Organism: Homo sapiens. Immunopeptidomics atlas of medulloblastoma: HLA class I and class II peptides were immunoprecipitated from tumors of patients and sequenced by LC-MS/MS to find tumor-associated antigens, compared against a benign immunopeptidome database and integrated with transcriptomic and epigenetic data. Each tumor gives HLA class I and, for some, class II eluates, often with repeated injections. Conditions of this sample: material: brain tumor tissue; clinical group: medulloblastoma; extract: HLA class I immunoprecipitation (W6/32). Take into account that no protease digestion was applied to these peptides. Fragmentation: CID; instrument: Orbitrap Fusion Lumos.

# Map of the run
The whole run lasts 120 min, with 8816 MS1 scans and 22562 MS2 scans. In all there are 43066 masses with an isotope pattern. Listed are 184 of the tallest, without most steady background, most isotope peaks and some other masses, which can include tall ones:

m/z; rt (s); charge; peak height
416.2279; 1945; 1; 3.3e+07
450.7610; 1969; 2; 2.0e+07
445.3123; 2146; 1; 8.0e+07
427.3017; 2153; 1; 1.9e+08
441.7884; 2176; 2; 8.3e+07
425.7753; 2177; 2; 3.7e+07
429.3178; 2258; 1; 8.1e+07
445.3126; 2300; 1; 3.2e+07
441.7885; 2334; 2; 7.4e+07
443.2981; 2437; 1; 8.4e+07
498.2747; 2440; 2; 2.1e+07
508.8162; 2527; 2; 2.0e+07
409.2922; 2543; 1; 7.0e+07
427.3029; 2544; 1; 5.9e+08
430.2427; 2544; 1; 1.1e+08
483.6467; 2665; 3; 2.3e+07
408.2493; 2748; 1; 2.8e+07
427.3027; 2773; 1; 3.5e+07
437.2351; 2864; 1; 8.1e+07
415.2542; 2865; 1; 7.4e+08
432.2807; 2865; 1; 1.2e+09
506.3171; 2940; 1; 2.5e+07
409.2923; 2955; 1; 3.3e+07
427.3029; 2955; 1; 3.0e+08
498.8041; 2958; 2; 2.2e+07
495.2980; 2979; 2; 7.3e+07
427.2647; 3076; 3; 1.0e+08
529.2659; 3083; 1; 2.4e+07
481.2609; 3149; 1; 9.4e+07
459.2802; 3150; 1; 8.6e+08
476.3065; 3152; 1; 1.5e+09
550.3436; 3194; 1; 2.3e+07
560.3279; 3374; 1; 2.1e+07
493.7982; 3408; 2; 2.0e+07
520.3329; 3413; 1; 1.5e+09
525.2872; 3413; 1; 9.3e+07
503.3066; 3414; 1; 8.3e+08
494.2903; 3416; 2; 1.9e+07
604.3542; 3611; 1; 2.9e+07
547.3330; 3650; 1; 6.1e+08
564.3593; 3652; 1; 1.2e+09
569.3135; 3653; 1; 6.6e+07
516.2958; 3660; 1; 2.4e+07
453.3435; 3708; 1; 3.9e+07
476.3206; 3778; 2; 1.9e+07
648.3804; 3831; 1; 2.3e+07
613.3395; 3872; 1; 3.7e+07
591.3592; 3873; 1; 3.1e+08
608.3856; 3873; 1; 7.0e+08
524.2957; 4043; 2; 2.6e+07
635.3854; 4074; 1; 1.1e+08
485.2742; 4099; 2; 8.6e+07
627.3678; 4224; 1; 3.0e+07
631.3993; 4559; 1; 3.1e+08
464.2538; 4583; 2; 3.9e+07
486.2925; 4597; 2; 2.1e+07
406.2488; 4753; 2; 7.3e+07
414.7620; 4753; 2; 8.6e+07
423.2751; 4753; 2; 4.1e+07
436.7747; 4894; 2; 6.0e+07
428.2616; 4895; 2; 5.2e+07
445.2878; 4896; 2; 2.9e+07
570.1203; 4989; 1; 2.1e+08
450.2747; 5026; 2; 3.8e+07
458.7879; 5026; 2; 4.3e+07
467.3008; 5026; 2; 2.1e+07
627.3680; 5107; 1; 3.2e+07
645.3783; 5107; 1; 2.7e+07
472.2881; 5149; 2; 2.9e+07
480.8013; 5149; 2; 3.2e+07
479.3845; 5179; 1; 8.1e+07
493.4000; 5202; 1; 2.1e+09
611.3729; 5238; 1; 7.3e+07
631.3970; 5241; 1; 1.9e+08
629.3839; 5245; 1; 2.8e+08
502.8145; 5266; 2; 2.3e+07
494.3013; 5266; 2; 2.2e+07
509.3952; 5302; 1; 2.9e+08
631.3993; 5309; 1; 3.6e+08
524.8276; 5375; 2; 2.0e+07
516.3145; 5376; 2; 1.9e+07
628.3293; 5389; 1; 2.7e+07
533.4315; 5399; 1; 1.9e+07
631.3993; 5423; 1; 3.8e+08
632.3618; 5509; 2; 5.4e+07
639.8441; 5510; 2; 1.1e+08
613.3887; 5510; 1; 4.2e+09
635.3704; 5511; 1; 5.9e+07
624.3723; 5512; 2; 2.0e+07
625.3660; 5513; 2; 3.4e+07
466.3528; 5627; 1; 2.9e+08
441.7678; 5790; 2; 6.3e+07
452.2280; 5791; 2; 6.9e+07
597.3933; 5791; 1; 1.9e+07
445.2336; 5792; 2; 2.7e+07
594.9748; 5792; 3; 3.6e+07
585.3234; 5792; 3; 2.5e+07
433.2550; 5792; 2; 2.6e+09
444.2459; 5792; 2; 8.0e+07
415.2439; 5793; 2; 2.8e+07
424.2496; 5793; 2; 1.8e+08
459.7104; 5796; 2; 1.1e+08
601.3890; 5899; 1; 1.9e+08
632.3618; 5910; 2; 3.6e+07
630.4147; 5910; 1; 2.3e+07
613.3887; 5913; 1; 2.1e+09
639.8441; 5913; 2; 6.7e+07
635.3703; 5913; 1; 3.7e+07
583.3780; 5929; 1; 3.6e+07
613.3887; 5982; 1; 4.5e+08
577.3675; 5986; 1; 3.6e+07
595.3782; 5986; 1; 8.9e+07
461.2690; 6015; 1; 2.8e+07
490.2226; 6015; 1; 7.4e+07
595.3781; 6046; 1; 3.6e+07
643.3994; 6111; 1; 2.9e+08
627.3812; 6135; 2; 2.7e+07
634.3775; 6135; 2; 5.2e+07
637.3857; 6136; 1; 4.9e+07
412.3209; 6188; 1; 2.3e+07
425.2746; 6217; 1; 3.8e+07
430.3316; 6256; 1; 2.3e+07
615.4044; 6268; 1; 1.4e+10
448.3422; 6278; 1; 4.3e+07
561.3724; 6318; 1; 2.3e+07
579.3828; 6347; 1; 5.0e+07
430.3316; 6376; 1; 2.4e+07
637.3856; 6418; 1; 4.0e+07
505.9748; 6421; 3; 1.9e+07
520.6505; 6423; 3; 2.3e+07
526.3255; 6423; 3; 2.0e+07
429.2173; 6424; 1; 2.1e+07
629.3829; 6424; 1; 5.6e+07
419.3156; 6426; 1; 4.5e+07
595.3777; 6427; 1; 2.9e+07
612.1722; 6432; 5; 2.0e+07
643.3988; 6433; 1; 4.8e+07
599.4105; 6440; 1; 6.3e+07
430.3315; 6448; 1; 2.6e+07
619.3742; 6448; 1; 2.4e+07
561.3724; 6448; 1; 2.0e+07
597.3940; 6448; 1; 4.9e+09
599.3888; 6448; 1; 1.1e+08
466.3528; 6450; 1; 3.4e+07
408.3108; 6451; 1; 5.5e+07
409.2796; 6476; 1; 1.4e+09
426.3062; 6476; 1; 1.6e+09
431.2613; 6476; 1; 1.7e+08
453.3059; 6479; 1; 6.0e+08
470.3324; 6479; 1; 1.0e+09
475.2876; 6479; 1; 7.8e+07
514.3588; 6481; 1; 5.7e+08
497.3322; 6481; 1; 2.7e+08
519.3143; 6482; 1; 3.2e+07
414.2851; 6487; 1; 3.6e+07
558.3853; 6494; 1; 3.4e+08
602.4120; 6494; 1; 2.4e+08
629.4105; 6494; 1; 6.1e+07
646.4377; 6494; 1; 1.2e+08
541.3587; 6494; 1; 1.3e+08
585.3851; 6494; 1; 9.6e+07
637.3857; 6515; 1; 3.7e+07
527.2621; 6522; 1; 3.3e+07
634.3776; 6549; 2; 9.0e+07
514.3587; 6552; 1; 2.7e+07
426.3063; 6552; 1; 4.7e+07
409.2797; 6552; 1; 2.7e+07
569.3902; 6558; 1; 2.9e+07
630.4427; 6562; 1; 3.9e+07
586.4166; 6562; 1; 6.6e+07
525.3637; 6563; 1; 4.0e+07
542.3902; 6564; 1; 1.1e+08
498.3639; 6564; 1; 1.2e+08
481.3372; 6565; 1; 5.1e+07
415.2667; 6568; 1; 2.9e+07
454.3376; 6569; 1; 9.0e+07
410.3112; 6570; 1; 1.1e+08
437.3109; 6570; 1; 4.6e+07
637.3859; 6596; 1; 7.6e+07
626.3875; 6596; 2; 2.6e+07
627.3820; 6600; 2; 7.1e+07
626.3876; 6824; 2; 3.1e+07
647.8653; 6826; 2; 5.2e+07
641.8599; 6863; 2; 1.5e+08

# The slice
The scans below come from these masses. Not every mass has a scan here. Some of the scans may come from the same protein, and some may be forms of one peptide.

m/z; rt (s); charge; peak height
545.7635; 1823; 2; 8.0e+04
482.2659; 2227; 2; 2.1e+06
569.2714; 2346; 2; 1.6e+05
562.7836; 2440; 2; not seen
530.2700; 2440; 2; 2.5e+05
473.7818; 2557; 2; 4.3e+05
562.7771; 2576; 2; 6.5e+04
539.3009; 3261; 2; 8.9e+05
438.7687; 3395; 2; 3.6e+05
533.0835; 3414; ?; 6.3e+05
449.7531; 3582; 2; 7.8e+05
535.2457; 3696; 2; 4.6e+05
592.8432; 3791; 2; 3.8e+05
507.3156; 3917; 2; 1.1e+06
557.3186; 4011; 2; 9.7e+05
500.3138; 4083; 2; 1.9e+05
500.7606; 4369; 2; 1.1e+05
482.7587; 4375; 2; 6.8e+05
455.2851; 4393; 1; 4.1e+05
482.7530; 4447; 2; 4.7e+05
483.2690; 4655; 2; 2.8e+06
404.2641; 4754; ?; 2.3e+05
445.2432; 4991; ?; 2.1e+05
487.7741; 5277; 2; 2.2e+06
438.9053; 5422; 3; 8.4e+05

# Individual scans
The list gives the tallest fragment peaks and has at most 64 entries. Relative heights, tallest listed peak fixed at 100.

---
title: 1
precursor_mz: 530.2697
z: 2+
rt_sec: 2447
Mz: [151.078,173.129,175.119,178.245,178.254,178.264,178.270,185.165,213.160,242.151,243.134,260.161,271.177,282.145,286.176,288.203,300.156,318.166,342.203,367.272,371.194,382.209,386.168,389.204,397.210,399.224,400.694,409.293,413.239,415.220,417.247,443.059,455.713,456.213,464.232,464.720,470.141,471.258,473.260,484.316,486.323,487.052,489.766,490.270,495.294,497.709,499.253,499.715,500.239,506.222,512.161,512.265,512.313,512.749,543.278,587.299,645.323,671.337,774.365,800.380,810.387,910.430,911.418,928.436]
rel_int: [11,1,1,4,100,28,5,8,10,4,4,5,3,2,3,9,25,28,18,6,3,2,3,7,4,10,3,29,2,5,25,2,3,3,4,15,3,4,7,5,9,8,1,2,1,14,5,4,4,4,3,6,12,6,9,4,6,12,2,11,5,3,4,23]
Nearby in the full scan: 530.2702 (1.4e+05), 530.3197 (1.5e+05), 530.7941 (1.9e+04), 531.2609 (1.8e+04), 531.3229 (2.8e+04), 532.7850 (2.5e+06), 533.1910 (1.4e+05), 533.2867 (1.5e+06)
Annotated peaks:
m/z 260.16: y2
m/z 389.20: y3
m/z 645.32: y5
m/z 774.37: y6
m/z 286.18: b3
m/z 415.22: b4
m/z 543.28: b5
m/z 671.34: b6
m/z 800.38: b7
m/z 928.44: b8
m/z 242.15: y2-H2O
m/z 243.13: y2-NH3
m/z 371.19: y3-H2O
m/z 499.25: y4-H2O
m/z 500.24: y4-NH3
m/z 397.21: b4-H2O
m/z 910.43: b8-H2O
m/z 911.42: b8-NH3
Best candidate: ALTEQQEQL [near certain, 99%]
Source protein: RAS protein activator like-3 (RASAL3, Q86YV0)

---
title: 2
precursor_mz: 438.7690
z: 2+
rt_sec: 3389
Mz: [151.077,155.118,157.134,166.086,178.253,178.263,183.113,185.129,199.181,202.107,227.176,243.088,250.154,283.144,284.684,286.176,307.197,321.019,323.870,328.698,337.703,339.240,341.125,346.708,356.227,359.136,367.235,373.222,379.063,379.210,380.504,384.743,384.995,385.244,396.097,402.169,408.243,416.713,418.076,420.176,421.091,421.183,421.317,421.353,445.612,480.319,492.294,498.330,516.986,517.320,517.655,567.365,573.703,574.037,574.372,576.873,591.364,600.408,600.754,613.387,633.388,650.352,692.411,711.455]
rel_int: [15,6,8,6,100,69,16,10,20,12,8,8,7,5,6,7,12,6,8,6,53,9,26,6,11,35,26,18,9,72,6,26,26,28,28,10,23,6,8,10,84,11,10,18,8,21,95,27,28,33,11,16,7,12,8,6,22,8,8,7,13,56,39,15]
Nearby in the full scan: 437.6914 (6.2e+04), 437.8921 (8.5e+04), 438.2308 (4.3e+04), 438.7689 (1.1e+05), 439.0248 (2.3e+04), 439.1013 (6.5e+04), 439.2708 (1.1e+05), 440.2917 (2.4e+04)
Annotated peaks:
m/z 166.09: y1
m/z 379.21: y3
m/z 492.29: y4
m/z 591.36: y5
m/z 692.41: y6
m/z 346.71: y6++
m/z 185.13: b2
m/z 286.18: b3
m/z 385.24: b4
m/z 498.33: b5
m/z 711.46: b7
m/z 356.23: b7++
m/z 337.70: y6-H2O++
m/z 373.22: y7-H2O++
m/z 367.24: b4-H2O
m/z 480.32: b5-H2O
m/z 157.13: a2
Best candidate: LATVLGRF [near certain, 98%]
Source protein: Multifunctional protein CAD (CAD, P27708)

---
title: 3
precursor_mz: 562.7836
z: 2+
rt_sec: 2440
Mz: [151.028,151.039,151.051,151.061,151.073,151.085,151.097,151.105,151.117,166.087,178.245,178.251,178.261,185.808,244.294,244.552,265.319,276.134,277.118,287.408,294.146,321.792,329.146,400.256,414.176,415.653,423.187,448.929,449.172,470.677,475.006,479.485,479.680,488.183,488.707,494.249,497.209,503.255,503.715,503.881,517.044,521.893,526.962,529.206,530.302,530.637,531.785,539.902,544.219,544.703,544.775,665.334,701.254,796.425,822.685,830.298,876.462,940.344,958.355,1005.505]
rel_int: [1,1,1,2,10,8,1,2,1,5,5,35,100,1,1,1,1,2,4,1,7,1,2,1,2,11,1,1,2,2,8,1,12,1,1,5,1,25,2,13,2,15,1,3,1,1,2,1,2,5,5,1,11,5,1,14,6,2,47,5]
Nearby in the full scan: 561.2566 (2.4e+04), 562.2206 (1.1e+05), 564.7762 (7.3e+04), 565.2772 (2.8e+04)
Annotated peaks: no ion series assigned
Best candidate: no peptide assigned
A peptide near this m/z would explain some peaks: HEFDGDEQF (2+, m/z 562.22): y1 166.09, y2 294.15, b3 414.18, y3 423.19, b4 529.21, b6 701.25, b7 830.30, b8 958.36

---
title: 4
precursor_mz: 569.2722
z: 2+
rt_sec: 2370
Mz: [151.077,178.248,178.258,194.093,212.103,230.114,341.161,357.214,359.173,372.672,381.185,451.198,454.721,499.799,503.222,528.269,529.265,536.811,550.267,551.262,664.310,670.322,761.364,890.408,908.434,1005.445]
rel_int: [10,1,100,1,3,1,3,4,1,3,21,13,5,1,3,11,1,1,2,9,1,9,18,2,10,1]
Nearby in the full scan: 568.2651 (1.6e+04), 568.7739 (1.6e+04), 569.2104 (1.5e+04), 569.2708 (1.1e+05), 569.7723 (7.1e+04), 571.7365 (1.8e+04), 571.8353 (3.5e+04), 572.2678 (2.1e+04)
Annotated peaks:
m/z 451.20: y3
m/z 550.27: y4
m/z 664.31: y5
m/z 761.36: y6
m/z 381.19: y6++
m/z 908.43: y7
m/z 454.72: y7++
m/z 230.11: b2
m/z 372.67: y6-NH3++
m/z 212.10: b2-H2O
m/z 359.17: b3-H2O
m/z 670.32: b6-NH3
Best candidate: QTFPNVREM[Oxidation] [near certain, 99%]
Source protein: Forkhead box protein C2 (FOXC2, Q99958)

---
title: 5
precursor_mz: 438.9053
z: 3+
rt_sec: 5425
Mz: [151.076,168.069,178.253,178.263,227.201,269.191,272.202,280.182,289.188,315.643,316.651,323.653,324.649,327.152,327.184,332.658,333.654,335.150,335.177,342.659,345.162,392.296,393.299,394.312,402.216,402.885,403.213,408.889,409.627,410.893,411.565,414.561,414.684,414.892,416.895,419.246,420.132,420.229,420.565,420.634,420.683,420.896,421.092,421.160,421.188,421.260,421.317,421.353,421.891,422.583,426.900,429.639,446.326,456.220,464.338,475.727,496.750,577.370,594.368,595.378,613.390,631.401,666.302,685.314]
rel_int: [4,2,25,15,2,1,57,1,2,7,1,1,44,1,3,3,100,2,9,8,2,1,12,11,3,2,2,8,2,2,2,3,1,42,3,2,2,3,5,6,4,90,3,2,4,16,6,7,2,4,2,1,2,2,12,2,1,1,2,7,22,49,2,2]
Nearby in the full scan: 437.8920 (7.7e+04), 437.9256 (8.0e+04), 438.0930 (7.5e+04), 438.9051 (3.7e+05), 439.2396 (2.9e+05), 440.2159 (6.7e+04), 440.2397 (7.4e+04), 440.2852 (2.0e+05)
Annotated peaks: no ion series assigned
Best candidate: unidentified

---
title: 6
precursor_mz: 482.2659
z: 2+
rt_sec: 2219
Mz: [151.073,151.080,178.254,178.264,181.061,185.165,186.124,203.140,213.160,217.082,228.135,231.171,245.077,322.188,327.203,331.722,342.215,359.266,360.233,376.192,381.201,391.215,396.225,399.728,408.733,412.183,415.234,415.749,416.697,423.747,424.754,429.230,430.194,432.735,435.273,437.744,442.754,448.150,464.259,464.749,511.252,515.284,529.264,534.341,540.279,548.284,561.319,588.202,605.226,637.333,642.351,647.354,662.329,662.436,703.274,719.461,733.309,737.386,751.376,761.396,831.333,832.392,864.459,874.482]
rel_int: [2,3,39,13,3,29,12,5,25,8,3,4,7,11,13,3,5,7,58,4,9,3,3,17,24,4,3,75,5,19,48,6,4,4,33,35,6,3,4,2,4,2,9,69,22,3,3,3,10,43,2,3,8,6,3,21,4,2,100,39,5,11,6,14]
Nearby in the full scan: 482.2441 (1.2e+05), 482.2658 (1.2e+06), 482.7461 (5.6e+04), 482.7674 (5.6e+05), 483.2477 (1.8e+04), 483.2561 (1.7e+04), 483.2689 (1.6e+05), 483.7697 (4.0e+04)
Annotated peaks:
m/z 203.14: y2
m/z 540.28: y5
m/z 637.33: y6
m/z 751.38: y7
m/z 376.19: y7++
m/z 864.46: y8
m/z 432.74: y8++
m/z 213.16: b2
m/z 327.20: b3
m/z 561.32: b5
m/z 761.40: b7
m/z 381.20: b7++
m/z 874.48: b8
m/z 437.74: b8++
m/z 429.23: b8-NH3++
m/z 185.17: a2
m/z 548.28: PHEAL internal
Best candidate: VLNPHEALA [near certain, 99%]
Source protein: Receptor activity-modifying protein 2 (RAMP2, O60895)
Likely also present: DEGKVIRF (2+, m/z 482.27): b2 245.08, y2 322.19, b4 430.19, y3 435.27, b5 529.26, y4 534.34, b6 642.35, y5 662.44, y6 719.46

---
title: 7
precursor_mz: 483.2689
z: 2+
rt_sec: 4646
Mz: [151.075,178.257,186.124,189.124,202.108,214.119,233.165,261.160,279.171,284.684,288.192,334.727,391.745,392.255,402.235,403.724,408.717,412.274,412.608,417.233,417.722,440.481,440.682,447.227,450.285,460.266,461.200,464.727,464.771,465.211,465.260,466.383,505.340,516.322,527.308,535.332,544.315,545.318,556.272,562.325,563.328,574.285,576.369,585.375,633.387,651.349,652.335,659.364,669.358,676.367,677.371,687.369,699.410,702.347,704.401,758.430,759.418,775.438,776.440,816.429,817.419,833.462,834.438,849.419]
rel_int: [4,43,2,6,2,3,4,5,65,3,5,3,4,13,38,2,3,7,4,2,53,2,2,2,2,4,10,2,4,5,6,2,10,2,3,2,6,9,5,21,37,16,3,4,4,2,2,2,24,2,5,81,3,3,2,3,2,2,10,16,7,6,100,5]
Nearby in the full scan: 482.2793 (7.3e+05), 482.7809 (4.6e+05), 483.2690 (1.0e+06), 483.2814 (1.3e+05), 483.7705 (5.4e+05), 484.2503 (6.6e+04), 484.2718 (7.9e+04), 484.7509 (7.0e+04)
Annotated peaks:
m/z 279.17: y2
m/z 392.26: y3
m/z 505.34: y4
m/z 461.20: b5
m/z 574.29: b6
m/z 687.37: b7
m/z 834.44: b8
m/z 556.27: b6-H2O
m/z 669.36: b7-H2O
m/z 816.43: b8-H2O
m/z 817.42: b8-NH3
Best candidate: TQSGSLLFI [very likely, 95%]
Source protein: Serpin H1 (SERPINH1, P50454)
Likely also present: FLSTINVGL (2+, m/z 482.28): y2 189.12, b2 261.16, y3 288.19, y4 402.24, b5 562.33, b6 676.37, b7 775.44

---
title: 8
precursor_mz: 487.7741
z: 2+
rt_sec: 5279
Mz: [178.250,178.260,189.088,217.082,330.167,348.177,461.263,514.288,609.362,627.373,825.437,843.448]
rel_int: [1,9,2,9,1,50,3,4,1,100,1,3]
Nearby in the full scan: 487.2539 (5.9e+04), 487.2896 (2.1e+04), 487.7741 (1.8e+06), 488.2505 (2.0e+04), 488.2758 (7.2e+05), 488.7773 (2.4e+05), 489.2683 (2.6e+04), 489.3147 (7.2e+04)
Annotated peaks:
m/z 348.18: y3
m/z 461.26: y4
m/z 514.29: b5
m/z 627.37: b6
m/z 843.45: b8
m/z 330.17: y3-H2O
m/z 609.36: b6-H2O
m/z 825.44: b8-H2O
m/z 189.09: TD-CO internal
m/z 217.08: TD internal
Best candidate: AITDLISEL [very likely, 85%] or anything else [long shot, 15%]
Source protein: DNA-directed RNA polymerase II subunit RPB11-b2 (POLR2J3, Q9H1A7) (or a close relative)

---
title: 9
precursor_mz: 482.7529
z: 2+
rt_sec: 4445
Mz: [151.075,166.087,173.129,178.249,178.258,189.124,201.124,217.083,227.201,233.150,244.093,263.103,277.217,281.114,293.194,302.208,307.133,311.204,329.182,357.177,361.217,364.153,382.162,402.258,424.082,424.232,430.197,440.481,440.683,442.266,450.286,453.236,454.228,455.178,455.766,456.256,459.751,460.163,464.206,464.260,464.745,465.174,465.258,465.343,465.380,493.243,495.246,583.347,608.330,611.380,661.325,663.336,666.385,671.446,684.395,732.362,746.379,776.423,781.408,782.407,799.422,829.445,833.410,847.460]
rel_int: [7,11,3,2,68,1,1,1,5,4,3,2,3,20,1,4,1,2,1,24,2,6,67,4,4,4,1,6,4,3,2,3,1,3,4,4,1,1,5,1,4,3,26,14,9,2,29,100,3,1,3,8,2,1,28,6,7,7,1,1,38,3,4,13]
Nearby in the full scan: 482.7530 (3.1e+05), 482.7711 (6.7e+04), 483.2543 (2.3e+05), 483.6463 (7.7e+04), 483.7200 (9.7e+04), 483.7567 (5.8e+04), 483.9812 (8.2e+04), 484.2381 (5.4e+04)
Annotated peaks:
m/z 166.09: y1
m/z 281.11: y2
m/z 382.16: y3
m/z 495.25: y4
m/z 608.33: y5
m/z 244.09: b2
m/z 357.18: b3
m/z 583.35: b5
m/z 684.40: b6
m/z 799.42: b7
m/z 263.10: y2-H2O
m/z 364.15: y3-H2O
m/z 453.24: b4-NH3
m/z 666.39: b6-H2O
m/z 781.41: b7-H2O
m/z 329.18: a3
m/z 217.08: TD internal
Best candidate: NEIIITDF [near certain, 99%]
Source protein: Tripartite motif-containing protein 2 (TRIM2, Q9C040)

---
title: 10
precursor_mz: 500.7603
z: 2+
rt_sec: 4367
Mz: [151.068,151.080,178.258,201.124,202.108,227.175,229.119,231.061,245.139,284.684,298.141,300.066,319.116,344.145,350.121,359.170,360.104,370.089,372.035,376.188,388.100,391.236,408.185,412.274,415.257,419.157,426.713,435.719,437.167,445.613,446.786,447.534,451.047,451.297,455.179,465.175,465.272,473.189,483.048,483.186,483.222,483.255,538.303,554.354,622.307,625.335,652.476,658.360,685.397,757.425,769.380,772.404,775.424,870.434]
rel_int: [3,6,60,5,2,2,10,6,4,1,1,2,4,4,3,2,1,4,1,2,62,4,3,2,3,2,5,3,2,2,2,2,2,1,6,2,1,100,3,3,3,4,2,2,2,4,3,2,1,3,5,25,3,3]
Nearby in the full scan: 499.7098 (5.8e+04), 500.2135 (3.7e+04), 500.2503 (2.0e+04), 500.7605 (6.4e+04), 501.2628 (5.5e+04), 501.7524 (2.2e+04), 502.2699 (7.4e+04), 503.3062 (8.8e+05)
Annotated peaks:
m/z 391.24: y3
m/z 538.30: y4
m/z 625.34: y5
m/z 772.40: y6
m/z 229.12: b2
m/z 376.19: b3
m/z 201.12: a2
Best candidate: VEFSFPKF [very likely, 90%]
Source protein: Periaxin (PRX, Q9BXM0)

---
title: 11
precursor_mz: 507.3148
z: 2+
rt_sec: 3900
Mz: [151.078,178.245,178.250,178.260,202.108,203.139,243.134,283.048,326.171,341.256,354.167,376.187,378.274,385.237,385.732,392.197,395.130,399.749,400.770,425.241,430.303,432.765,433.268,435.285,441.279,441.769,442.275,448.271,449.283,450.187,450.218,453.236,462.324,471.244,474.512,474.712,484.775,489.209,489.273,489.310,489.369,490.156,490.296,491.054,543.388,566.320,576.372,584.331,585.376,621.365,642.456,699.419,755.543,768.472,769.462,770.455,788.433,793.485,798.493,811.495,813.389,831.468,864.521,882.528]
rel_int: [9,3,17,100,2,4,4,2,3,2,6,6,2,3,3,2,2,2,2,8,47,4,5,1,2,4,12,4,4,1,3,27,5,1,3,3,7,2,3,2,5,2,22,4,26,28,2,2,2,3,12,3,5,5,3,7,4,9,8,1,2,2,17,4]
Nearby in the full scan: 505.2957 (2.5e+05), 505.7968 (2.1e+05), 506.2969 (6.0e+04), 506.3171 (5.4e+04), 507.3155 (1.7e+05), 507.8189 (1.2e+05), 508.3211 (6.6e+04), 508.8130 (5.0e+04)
Annotated peaks:
m/z 203.14: y2
m/z 430.30: y4
m/z 543.39: y5
m/z 642.46: y6
m/z 755.54: y7
m/z 378.27: y7++
m/z 471.24: b4
m/z 584.33: b5
m/z 811.50: b7
m/z 882.53: b8
m/z 441.77: b8++
m/z 354.17: b3-H2O
m/z 453.24: b4-H2O
m/z 566.32: b5-H2O
m/z 793.49: b7-H2O
m/z 864.52: b8-H2O
m/z 432.77: b8-H2O++
m/z 341.26: VLK internal
Best candidate: EEIVLKVAI [near certain, 99%]
Source protein: AP-2 complex subunit alpha-1 (AP2A1, O95782) (or a close relative)

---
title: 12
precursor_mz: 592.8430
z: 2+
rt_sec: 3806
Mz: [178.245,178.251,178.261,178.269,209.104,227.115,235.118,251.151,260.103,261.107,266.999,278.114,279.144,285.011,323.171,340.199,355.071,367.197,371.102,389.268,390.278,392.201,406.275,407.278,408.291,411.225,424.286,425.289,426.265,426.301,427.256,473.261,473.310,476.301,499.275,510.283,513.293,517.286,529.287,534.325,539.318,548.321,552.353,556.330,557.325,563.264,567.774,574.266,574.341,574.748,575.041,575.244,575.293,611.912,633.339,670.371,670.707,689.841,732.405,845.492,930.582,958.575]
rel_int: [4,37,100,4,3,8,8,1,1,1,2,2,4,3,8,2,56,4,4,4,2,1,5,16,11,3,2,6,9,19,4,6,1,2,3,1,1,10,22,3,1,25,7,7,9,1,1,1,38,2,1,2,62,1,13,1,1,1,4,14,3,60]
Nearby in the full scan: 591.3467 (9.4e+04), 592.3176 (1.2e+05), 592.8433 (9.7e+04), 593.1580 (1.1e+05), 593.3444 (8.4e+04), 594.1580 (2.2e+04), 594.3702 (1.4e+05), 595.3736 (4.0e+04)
Annotated peaks:
m/z 227.12: y2
m/z 340.20: y3
m/z 552.35: y5
m/z 633.34: b5
m/z 732.41: b6
m/z 845.49: b7
m/z 958.58: b8
m/z 548.32: b9++
m/z 209.10: y2-H2O
m/z 539.32: b9-H2O++
m/z 389.27: a3
m/z 930.58: a8
Best candidate: RLFTDVLLHA [near certain, 99%]
Source protein: Ectoderm-neural cortex protein 1 (ENC1, O14682)

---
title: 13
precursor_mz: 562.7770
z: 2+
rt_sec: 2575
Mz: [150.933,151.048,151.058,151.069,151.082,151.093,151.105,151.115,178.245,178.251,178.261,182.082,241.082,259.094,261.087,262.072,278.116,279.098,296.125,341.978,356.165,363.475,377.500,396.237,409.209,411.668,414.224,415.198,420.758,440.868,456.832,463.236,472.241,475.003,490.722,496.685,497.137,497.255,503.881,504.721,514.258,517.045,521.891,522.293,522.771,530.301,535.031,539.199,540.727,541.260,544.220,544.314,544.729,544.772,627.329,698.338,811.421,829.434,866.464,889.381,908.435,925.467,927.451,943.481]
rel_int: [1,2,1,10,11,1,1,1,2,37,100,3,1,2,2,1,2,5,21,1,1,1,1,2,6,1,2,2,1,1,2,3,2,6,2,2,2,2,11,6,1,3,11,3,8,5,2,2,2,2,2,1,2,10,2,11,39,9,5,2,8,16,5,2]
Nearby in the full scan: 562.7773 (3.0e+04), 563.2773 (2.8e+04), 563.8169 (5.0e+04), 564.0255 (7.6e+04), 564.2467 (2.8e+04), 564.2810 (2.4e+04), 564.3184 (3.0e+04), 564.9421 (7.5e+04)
Annotated peaks:
m/z 182.08: y1
m/z 296.13: y2
m/z 409.21: y3
m/z 522.29: y4
m/z 866.46: y7
m/z 259.09: b2
m/z 829.43: b7
m/z 943.48: b8
m/z 472.24: b8++
m/z 278.12: y2-H2O
m/z 279.10: y2-NH3
m/z 241.08: b2-H2O
m/z 698.34: b6-H2O
m/z 811.42: b7-H2O
m/z 925.47: b8-H2O
m/z 463.24: b8-H2O++
Best candidate: EETDKIINY [near certain, 99%]
Source protein: Nuclear receptor coactivator 5 (NCOA5, Q9HCD5)

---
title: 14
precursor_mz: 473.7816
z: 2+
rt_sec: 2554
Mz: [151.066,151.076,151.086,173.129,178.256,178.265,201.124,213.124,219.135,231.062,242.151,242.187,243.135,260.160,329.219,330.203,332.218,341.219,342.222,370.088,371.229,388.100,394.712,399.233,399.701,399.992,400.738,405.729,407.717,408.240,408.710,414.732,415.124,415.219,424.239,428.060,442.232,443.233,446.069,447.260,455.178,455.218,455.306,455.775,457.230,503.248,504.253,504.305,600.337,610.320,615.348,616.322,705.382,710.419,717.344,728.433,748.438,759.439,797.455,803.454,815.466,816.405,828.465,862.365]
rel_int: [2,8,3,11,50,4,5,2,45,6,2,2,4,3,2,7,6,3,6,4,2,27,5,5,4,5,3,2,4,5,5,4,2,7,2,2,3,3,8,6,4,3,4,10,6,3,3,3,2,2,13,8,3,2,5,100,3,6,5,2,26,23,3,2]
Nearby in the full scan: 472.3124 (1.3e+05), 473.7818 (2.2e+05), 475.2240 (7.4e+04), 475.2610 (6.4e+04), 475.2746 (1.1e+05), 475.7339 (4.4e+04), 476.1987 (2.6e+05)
Annotated peaks:
m/z 219.14: y2
m/z 332.22: y3
m/z 504.31: y5
m/z 705.38: y7
m/z 242.19: b2
m/z 329.22: b3
m/z 615.35: b6
m/z 728.43: b7
m/z 815.47: b8
m/z 408.24: b8++
m/z 201.12: y2-H2O
m/z 600.34: y6-H2O
m/z 710.42: b7-H2O
m/z 797.46: b8-H2O
m/z 399.23: b8-H2O++
Best candidate: KISNTAISI [near certain, 99%]
Source protein: Trifunctional purine biosynthetic protein adenosine-3 (GART, P22102)

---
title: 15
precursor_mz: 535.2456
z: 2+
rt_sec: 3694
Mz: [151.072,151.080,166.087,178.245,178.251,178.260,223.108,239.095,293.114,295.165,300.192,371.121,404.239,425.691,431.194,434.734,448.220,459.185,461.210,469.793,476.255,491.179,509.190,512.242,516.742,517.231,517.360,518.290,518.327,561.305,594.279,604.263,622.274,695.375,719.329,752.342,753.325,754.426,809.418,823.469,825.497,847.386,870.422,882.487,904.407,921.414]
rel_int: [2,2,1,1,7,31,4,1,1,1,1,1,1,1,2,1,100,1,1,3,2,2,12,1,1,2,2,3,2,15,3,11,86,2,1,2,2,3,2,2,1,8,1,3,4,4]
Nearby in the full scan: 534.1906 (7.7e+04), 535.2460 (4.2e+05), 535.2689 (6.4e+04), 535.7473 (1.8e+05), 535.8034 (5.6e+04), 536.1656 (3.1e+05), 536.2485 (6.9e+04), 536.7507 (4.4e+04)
Annotated peaks:
m/z 166.09: y1
m/z 223.11: y2
m/z 448.22: y4
m/z 561.31: y5
m/z 293.11: b2
m/z 509.19: b4
m/z 622.27: b5
m/z 719.33: b6
m/z 847.39: b7
m/z 904.41: b8
m/z 431.19: y4-NH3
m/z 491.18: b4-H2O
m/z 604.26: b5-H2O
m/z 594.28: a5
Best candidate: YESELPQGF [near certain, 99%]
Source protein: C3a anaphylatoxin chemotactic receptor (C3AR1, Q16581)

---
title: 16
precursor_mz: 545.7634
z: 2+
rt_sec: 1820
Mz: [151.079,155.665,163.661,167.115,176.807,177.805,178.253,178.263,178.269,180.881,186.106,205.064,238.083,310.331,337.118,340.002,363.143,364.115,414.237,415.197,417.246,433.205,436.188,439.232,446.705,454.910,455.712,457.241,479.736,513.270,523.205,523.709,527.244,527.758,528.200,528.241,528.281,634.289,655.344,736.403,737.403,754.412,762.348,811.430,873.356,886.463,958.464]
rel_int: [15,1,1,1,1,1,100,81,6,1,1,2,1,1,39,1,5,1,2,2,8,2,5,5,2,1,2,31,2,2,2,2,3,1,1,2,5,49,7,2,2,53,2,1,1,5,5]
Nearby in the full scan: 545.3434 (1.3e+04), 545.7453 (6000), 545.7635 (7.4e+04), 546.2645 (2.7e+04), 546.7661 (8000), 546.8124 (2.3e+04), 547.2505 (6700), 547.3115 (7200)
Annotated peaks:
m/z 337.12: y3
m/z 436.19: y4
m/z 634.29: y6
m/z 762.35: y7
m/z 457.24: b4
m/z 655.34: b6
m/z 754.41: b7
m/z 811.43: b8
m/z 958.46: b9
m/z 439.23: b4-H2O
m/z 736.40: b7-H2O
m/z 205.06: GM[Oxidation] internal
Best candidate: QVTQPTVGM[Oxidation]N [near certain, 99%]
Source protein: Small ribosomal subunit protein eS17 (RPS17, P08708)

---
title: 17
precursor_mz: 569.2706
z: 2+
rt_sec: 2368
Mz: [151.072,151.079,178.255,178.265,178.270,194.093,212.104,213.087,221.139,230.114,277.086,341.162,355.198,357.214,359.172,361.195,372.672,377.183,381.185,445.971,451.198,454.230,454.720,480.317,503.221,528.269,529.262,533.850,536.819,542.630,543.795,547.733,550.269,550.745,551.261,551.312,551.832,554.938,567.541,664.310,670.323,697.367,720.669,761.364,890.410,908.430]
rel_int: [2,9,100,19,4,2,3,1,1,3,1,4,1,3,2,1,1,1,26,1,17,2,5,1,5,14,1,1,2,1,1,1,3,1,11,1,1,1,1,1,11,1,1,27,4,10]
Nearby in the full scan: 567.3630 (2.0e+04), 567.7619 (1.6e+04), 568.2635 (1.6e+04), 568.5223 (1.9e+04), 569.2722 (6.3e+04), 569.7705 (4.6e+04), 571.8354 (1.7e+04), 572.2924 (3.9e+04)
The same precursor as scan 4 and at about the same time. Shared peaks include that scan's b2, y3, y4, y5, y6, y6++, y7 and y7++.
Annotated peaks:
m/z 451.20: y3
m/z 550.27: y4
m/z 664.31: y5
m/z 761.36: y6
m/z 381.19: y6++
m/z 908.43: y7
m/z 454.72: y7++
m/z 230.11: b2
m/z 377.18: b3
m/z 277.09: y2-H2O
m/z 697.37: y6-CH4SO
m/z 372.67: y6-NH3++
m/z 212.10: b2-H2O
m/z 213.09: b2-NH3
m/z 359.17: b3-H2O
m/z 670.32: b6-NH3
Best candidate: QTFPNVREM[Oxidation] [near certain, 99%]
Source protein: Forkhead box protein C2 (FOXC2, Q99958)

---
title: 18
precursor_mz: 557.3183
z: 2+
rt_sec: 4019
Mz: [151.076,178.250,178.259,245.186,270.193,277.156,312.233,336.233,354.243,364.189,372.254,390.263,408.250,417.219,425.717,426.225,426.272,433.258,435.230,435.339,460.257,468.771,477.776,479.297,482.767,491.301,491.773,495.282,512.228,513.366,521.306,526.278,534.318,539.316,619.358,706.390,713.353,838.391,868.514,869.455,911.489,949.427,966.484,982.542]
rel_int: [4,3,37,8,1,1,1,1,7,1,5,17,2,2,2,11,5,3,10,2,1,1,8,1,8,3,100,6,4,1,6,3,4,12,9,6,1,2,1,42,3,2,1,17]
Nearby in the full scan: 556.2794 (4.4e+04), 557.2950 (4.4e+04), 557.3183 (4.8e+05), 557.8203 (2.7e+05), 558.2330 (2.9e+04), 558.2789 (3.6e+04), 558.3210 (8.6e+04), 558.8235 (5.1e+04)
Annotated peaks:
m/z 245.19: y2
m/z 408.25: y3
m/z 495.28: y4
m/z 270.19: b2
m/z 433.26: b3
m/z 619.36: b5
m/z 706.39: b6
m/z 869.46: b7
m/z 435.23: b7++
m/z 982.54: b8
m/z 491.77: b8++
m/z 426.23: b7-H2O++
m/z 482.77: b8-H2O++
m/z 277.16: LY internal
m/z 364.19: LYS internal
Best candidate: RLYSVSYLL [near certain, 99%]
Source protein: Filamin-A (FLNA, P21333)

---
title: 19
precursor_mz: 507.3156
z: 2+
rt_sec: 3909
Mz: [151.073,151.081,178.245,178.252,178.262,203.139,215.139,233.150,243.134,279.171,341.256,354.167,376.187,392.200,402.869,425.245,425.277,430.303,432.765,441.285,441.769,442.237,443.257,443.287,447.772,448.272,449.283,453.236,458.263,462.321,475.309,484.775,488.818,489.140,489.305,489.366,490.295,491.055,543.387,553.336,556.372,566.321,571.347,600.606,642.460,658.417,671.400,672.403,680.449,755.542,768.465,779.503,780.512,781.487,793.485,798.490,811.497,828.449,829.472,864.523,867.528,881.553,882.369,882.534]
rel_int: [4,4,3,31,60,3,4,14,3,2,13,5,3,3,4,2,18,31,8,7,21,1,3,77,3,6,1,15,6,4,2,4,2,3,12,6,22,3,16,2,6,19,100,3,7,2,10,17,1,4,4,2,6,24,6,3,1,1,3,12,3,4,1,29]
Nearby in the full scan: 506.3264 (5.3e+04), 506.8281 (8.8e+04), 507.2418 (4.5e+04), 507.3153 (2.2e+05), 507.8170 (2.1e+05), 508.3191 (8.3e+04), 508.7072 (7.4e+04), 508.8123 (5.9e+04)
The same precursor as scan 11 and at about the same time. The peaks in common include that scan's b7, b8, b8++, y2, y4, y5, y6 and y7.
Annotated peaks:
m/z 203.14: y2
m/z 430.30: y4
m/z 543.39: y5
m/z 642.46: y6
m/z 755.54: y7
m/z 811.50: b7
m/z 882.53: b8
m/z 441.77: b8++
m/z 354.17: b3-H2O
m/z 453.24: b4-H2O
m/z 566.32: b5-H2O
m/z 793.49: b7-H2O
m/z 864.52: b8-H2O
m/z 432.77: b8-H2O++
m/z 341.26: VLK internal
Best candidate: EEIVLKVAI [near certain, 99%]
Source protein: AP-2 complex subunit alpha-1 (AP2A1, O95782) (or a close relative)
Likely also present: KLSEIPLTL (2+, m/z 507.32): y2 233.15, y4 443.29, b4 458.26, y5 556.37, b5 571.35, b7 781.49

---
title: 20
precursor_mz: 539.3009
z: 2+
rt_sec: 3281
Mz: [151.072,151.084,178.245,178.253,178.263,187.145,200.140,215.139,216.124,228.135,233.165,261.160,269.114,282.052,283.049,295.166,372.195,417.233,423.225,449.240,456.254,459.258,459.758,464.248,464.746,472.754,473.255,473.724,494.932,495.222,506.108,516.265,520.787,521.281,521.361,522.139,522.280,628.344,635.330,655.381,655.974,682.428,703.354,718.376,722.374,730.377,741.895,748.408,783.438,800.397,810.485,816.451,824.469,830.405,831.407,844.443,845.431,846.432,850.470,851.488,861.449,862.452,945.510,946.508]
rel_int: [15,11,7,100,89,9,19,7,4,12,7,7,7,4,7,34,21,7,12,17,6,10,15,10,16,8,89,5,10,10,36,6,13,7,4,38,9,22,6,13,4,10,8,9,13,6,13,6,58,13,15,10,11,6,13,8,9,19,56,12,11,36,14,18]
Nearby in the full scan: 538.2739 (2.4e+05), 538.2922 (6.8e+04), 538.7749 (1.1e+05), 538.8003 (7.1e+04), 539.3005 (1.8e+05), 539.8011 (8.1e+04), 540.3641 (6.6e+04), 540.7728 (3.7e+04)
Annotated peaks:
m/z 295.17: y2
m/z 423.23: y3
m/z 722.37: y6
m/z 850.47: y7
m/z 228.14: b2
m/z 655.38: b6
m/z 783.44: b7
m/z 946.51: b8
m/z 464.75: b8-H2O++
m/z 200.14: a2
Best candidate: NLKEGLQYL [near certain, 98%]
Source protein: RNA polymerase I-specific transcription initiation factor RRN3 (RRN3, Q9NYV6)

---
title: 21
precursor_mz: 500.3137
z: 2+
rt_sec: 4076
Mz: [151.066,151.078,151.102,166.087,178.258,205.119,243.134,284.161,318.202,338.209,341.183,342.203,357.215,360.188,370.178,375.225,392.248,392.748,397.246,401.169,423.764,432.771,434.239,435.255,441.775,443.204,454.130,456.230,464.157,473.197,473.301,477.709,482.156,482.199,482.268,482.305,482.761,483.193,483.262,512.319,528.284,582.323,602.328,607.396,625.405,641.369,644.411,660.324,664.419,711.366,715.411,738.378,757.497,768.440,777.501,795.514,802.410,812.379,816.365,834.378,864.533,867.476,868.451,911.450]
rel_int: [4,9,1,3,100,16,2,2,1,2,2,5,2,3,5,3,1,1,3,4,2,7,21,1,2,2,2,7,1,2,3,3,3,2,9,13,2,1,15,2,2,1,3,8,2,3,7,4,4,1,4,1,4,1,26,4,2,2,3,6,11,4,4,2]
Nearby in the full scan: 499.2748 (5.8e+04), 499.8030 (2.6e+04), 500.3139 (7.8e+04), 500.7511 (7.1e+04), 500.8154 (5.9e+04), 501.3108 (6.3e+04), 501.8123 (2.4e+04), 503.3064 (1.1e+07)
Annotated peaks:
m/z 205.12: y2
m/z 318.20: y3
m/z 375.23: y4
m/z 644.41: y6
m/z 757.50: y7
m/z 243.13: b2
m/z 512.32: b4
m/z 625.41: b5
m/z 795.51: b7
m/z 441.78: b8++
m/z 357.22: y4-H2O
m/z 338.21: b3-H2O
m/z 607.40: b5-H2O
m/z 664.42: b6-H2O
m/z 777.50: b7-H2O
m/z 864.53: b8-H2O
m/z 432.77: b8-H2O++
Best candidate: ELLRIGLSV [near certain, 99%]
Source protein: T-complex protein 1 subunit theta (CCT8, P50990)

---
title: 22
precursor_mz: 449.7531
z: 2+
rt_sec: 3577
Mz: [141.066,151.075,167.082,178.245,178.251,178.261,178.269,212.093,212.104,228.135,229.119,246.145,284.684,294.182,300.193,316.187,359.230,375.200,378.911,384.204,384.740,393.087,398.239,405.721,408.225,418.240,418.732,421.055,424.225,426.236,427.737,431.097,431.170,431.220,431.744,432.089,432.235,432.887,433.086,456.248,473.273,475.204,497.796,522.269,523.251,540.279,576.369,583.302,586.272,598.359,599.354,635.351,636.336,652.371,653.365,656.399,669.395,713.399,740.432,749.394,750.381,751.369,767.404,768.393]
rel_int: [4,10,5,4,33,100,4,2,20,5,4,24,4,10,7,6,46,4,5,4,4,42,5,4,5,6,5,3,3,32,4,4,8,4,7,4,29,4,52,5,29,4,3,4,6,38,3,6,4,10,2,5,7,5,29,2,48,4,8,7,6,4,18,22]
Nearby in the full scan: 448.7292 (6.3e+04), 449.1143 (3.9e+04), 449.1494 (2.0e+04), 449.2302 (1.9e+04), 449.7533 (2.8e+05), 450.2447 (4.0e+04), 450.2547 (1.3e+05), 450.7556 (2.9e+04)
Annotated peaks:
m/z 246.15: y2
m/z 359.23: y3
m/z 473.27: y4
m/z 669.40: y6
m/z 740.43: y7
m/z 426.24: b5
m/z 540.28: b6
m/z 653.37: b7
m/z 767.40: b8
m/z 228.14: y2-H2O
m/z 229.12: y2-NH3
m/z 456.25: y4-NH3
m/z 652.37: y6-NH3
m/z 141.07: b2-H2O
m/z 212.10: b3-H2O
m/z 408.23: b5-H2O
m/z 522.27: b6-H2O
m/z 523.25: b6-NH3
m/z 635.35: b7-H2O
m/z 636.34: b7-NH3
m/z 749.39: b8-H2O
m/z 750.38: b8-NH3
m/z 398.24: a5
Best candidate: GTAPVNLNI [near certain, 99%]
Source protein: Pre-mRNA 3'-end-processing factor FIP1 (FIP1L1, Q6UN15)

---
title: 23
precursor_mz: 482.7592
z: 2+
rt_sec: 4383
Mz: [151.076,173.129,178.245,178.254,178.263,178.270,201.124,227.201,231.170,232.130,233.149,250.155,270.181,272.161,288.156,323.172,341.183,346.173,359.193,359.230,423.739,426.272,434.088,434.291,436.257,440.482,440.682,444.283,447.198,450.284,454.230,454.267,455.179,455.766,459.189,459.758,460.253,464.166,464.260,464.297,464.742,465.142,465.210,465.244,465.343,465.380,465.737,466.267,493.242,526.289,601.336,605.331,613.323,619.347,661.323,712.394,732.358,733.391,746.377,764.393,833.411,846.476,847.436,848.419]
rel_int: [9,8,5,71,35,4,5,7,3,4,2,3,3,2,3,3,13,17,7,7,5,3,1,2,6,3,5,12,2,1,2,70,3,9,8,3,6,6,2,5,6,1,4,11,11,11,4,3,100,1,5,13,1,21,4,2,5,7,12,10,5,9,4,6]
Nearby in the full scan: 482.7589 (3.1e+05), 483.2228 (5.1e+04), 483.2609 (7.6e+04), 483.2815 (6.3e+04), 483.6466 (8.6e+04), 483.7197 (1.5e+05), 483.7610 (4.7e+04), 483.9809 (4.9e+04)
Annotated peaks:
m/z 232.13: y2
m/z 346.17: y3
m/z 493.24: y4
m/z 764.39: y7
m/z 201.12: b2
m/z 288.16: b3
m/z 359.19: b4
m/z 619.35: b6
m/z 733.39: b7
m/z 847.44: b8
m/z 341.18: b4-H2O
m/z 454.27: b5-H2O
m/z 601.34: b6-H2O
m/z 173.13: a2
m/z 272.16: LSA internal
Best candidate: SLSAIFNNV [near certain, 99%]
Source protein: Equilibrative nucleoside transporter 1 (SLC29A1, Q99808)

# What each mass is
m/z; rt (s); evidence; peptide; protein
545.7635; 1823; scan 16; QVTQPTVGM[Oxidation]N; RPS17
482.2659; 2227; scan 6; VLNPHEALA; RAMP2
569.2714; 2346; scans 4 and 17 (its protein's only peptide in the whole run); QTFPNVREM[Oxidation]; FOXC2 (rests on one peptide)
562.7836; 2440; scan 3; unlabelled; -
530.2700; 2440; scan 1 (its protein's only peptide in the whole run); ALTEQQEQL; RASAL3 (rests on one peptide)
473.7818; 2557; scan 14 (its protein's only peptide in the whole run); KISNTAISI; GART (rests on one peptide)
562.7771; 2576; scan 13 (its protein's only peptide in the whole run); EETDKIINY; NCOA5 (rests on one peptide)
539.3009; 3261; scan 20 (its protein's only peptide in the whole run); NLKEGLQYL; RRN3 (rests on one peptide)
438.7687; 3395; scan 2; LATVLGRF; CAD
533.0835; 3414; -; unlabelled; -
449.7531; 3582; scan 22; GTAPVNLNI; FIP1L1
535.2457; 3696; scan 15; YESELPQGF; C3AR1
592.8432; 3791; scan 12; RLFTDVLLHA; ENC1
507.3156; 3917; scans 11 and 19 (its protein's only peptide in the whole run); EEIVLKVAI; AP2A1 (or a close relative) (rests on one peptide)
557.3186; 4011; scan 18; RLYSVSYLL; FLNA
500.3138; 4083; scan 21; ELLRIGLSV; CCT8
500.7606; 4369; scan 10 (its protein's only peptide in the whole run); VEFSFPKF; PRX (rests on one peptide)
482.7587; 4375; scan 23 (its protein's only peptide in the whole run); SLSAIFNNV; SLC29A1 (rests on one peptide)
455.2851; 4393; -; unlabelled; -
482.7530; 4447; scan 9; NEIIITDF; TRIM2
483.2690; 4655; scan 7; TQSGSLLFI; SERPINH1
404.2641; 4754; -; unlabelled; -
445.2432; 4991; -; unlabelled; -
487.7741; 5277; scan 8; AITDLISEL; POLR2J3 (or a close relative)
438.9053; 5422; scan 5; unlabelled; -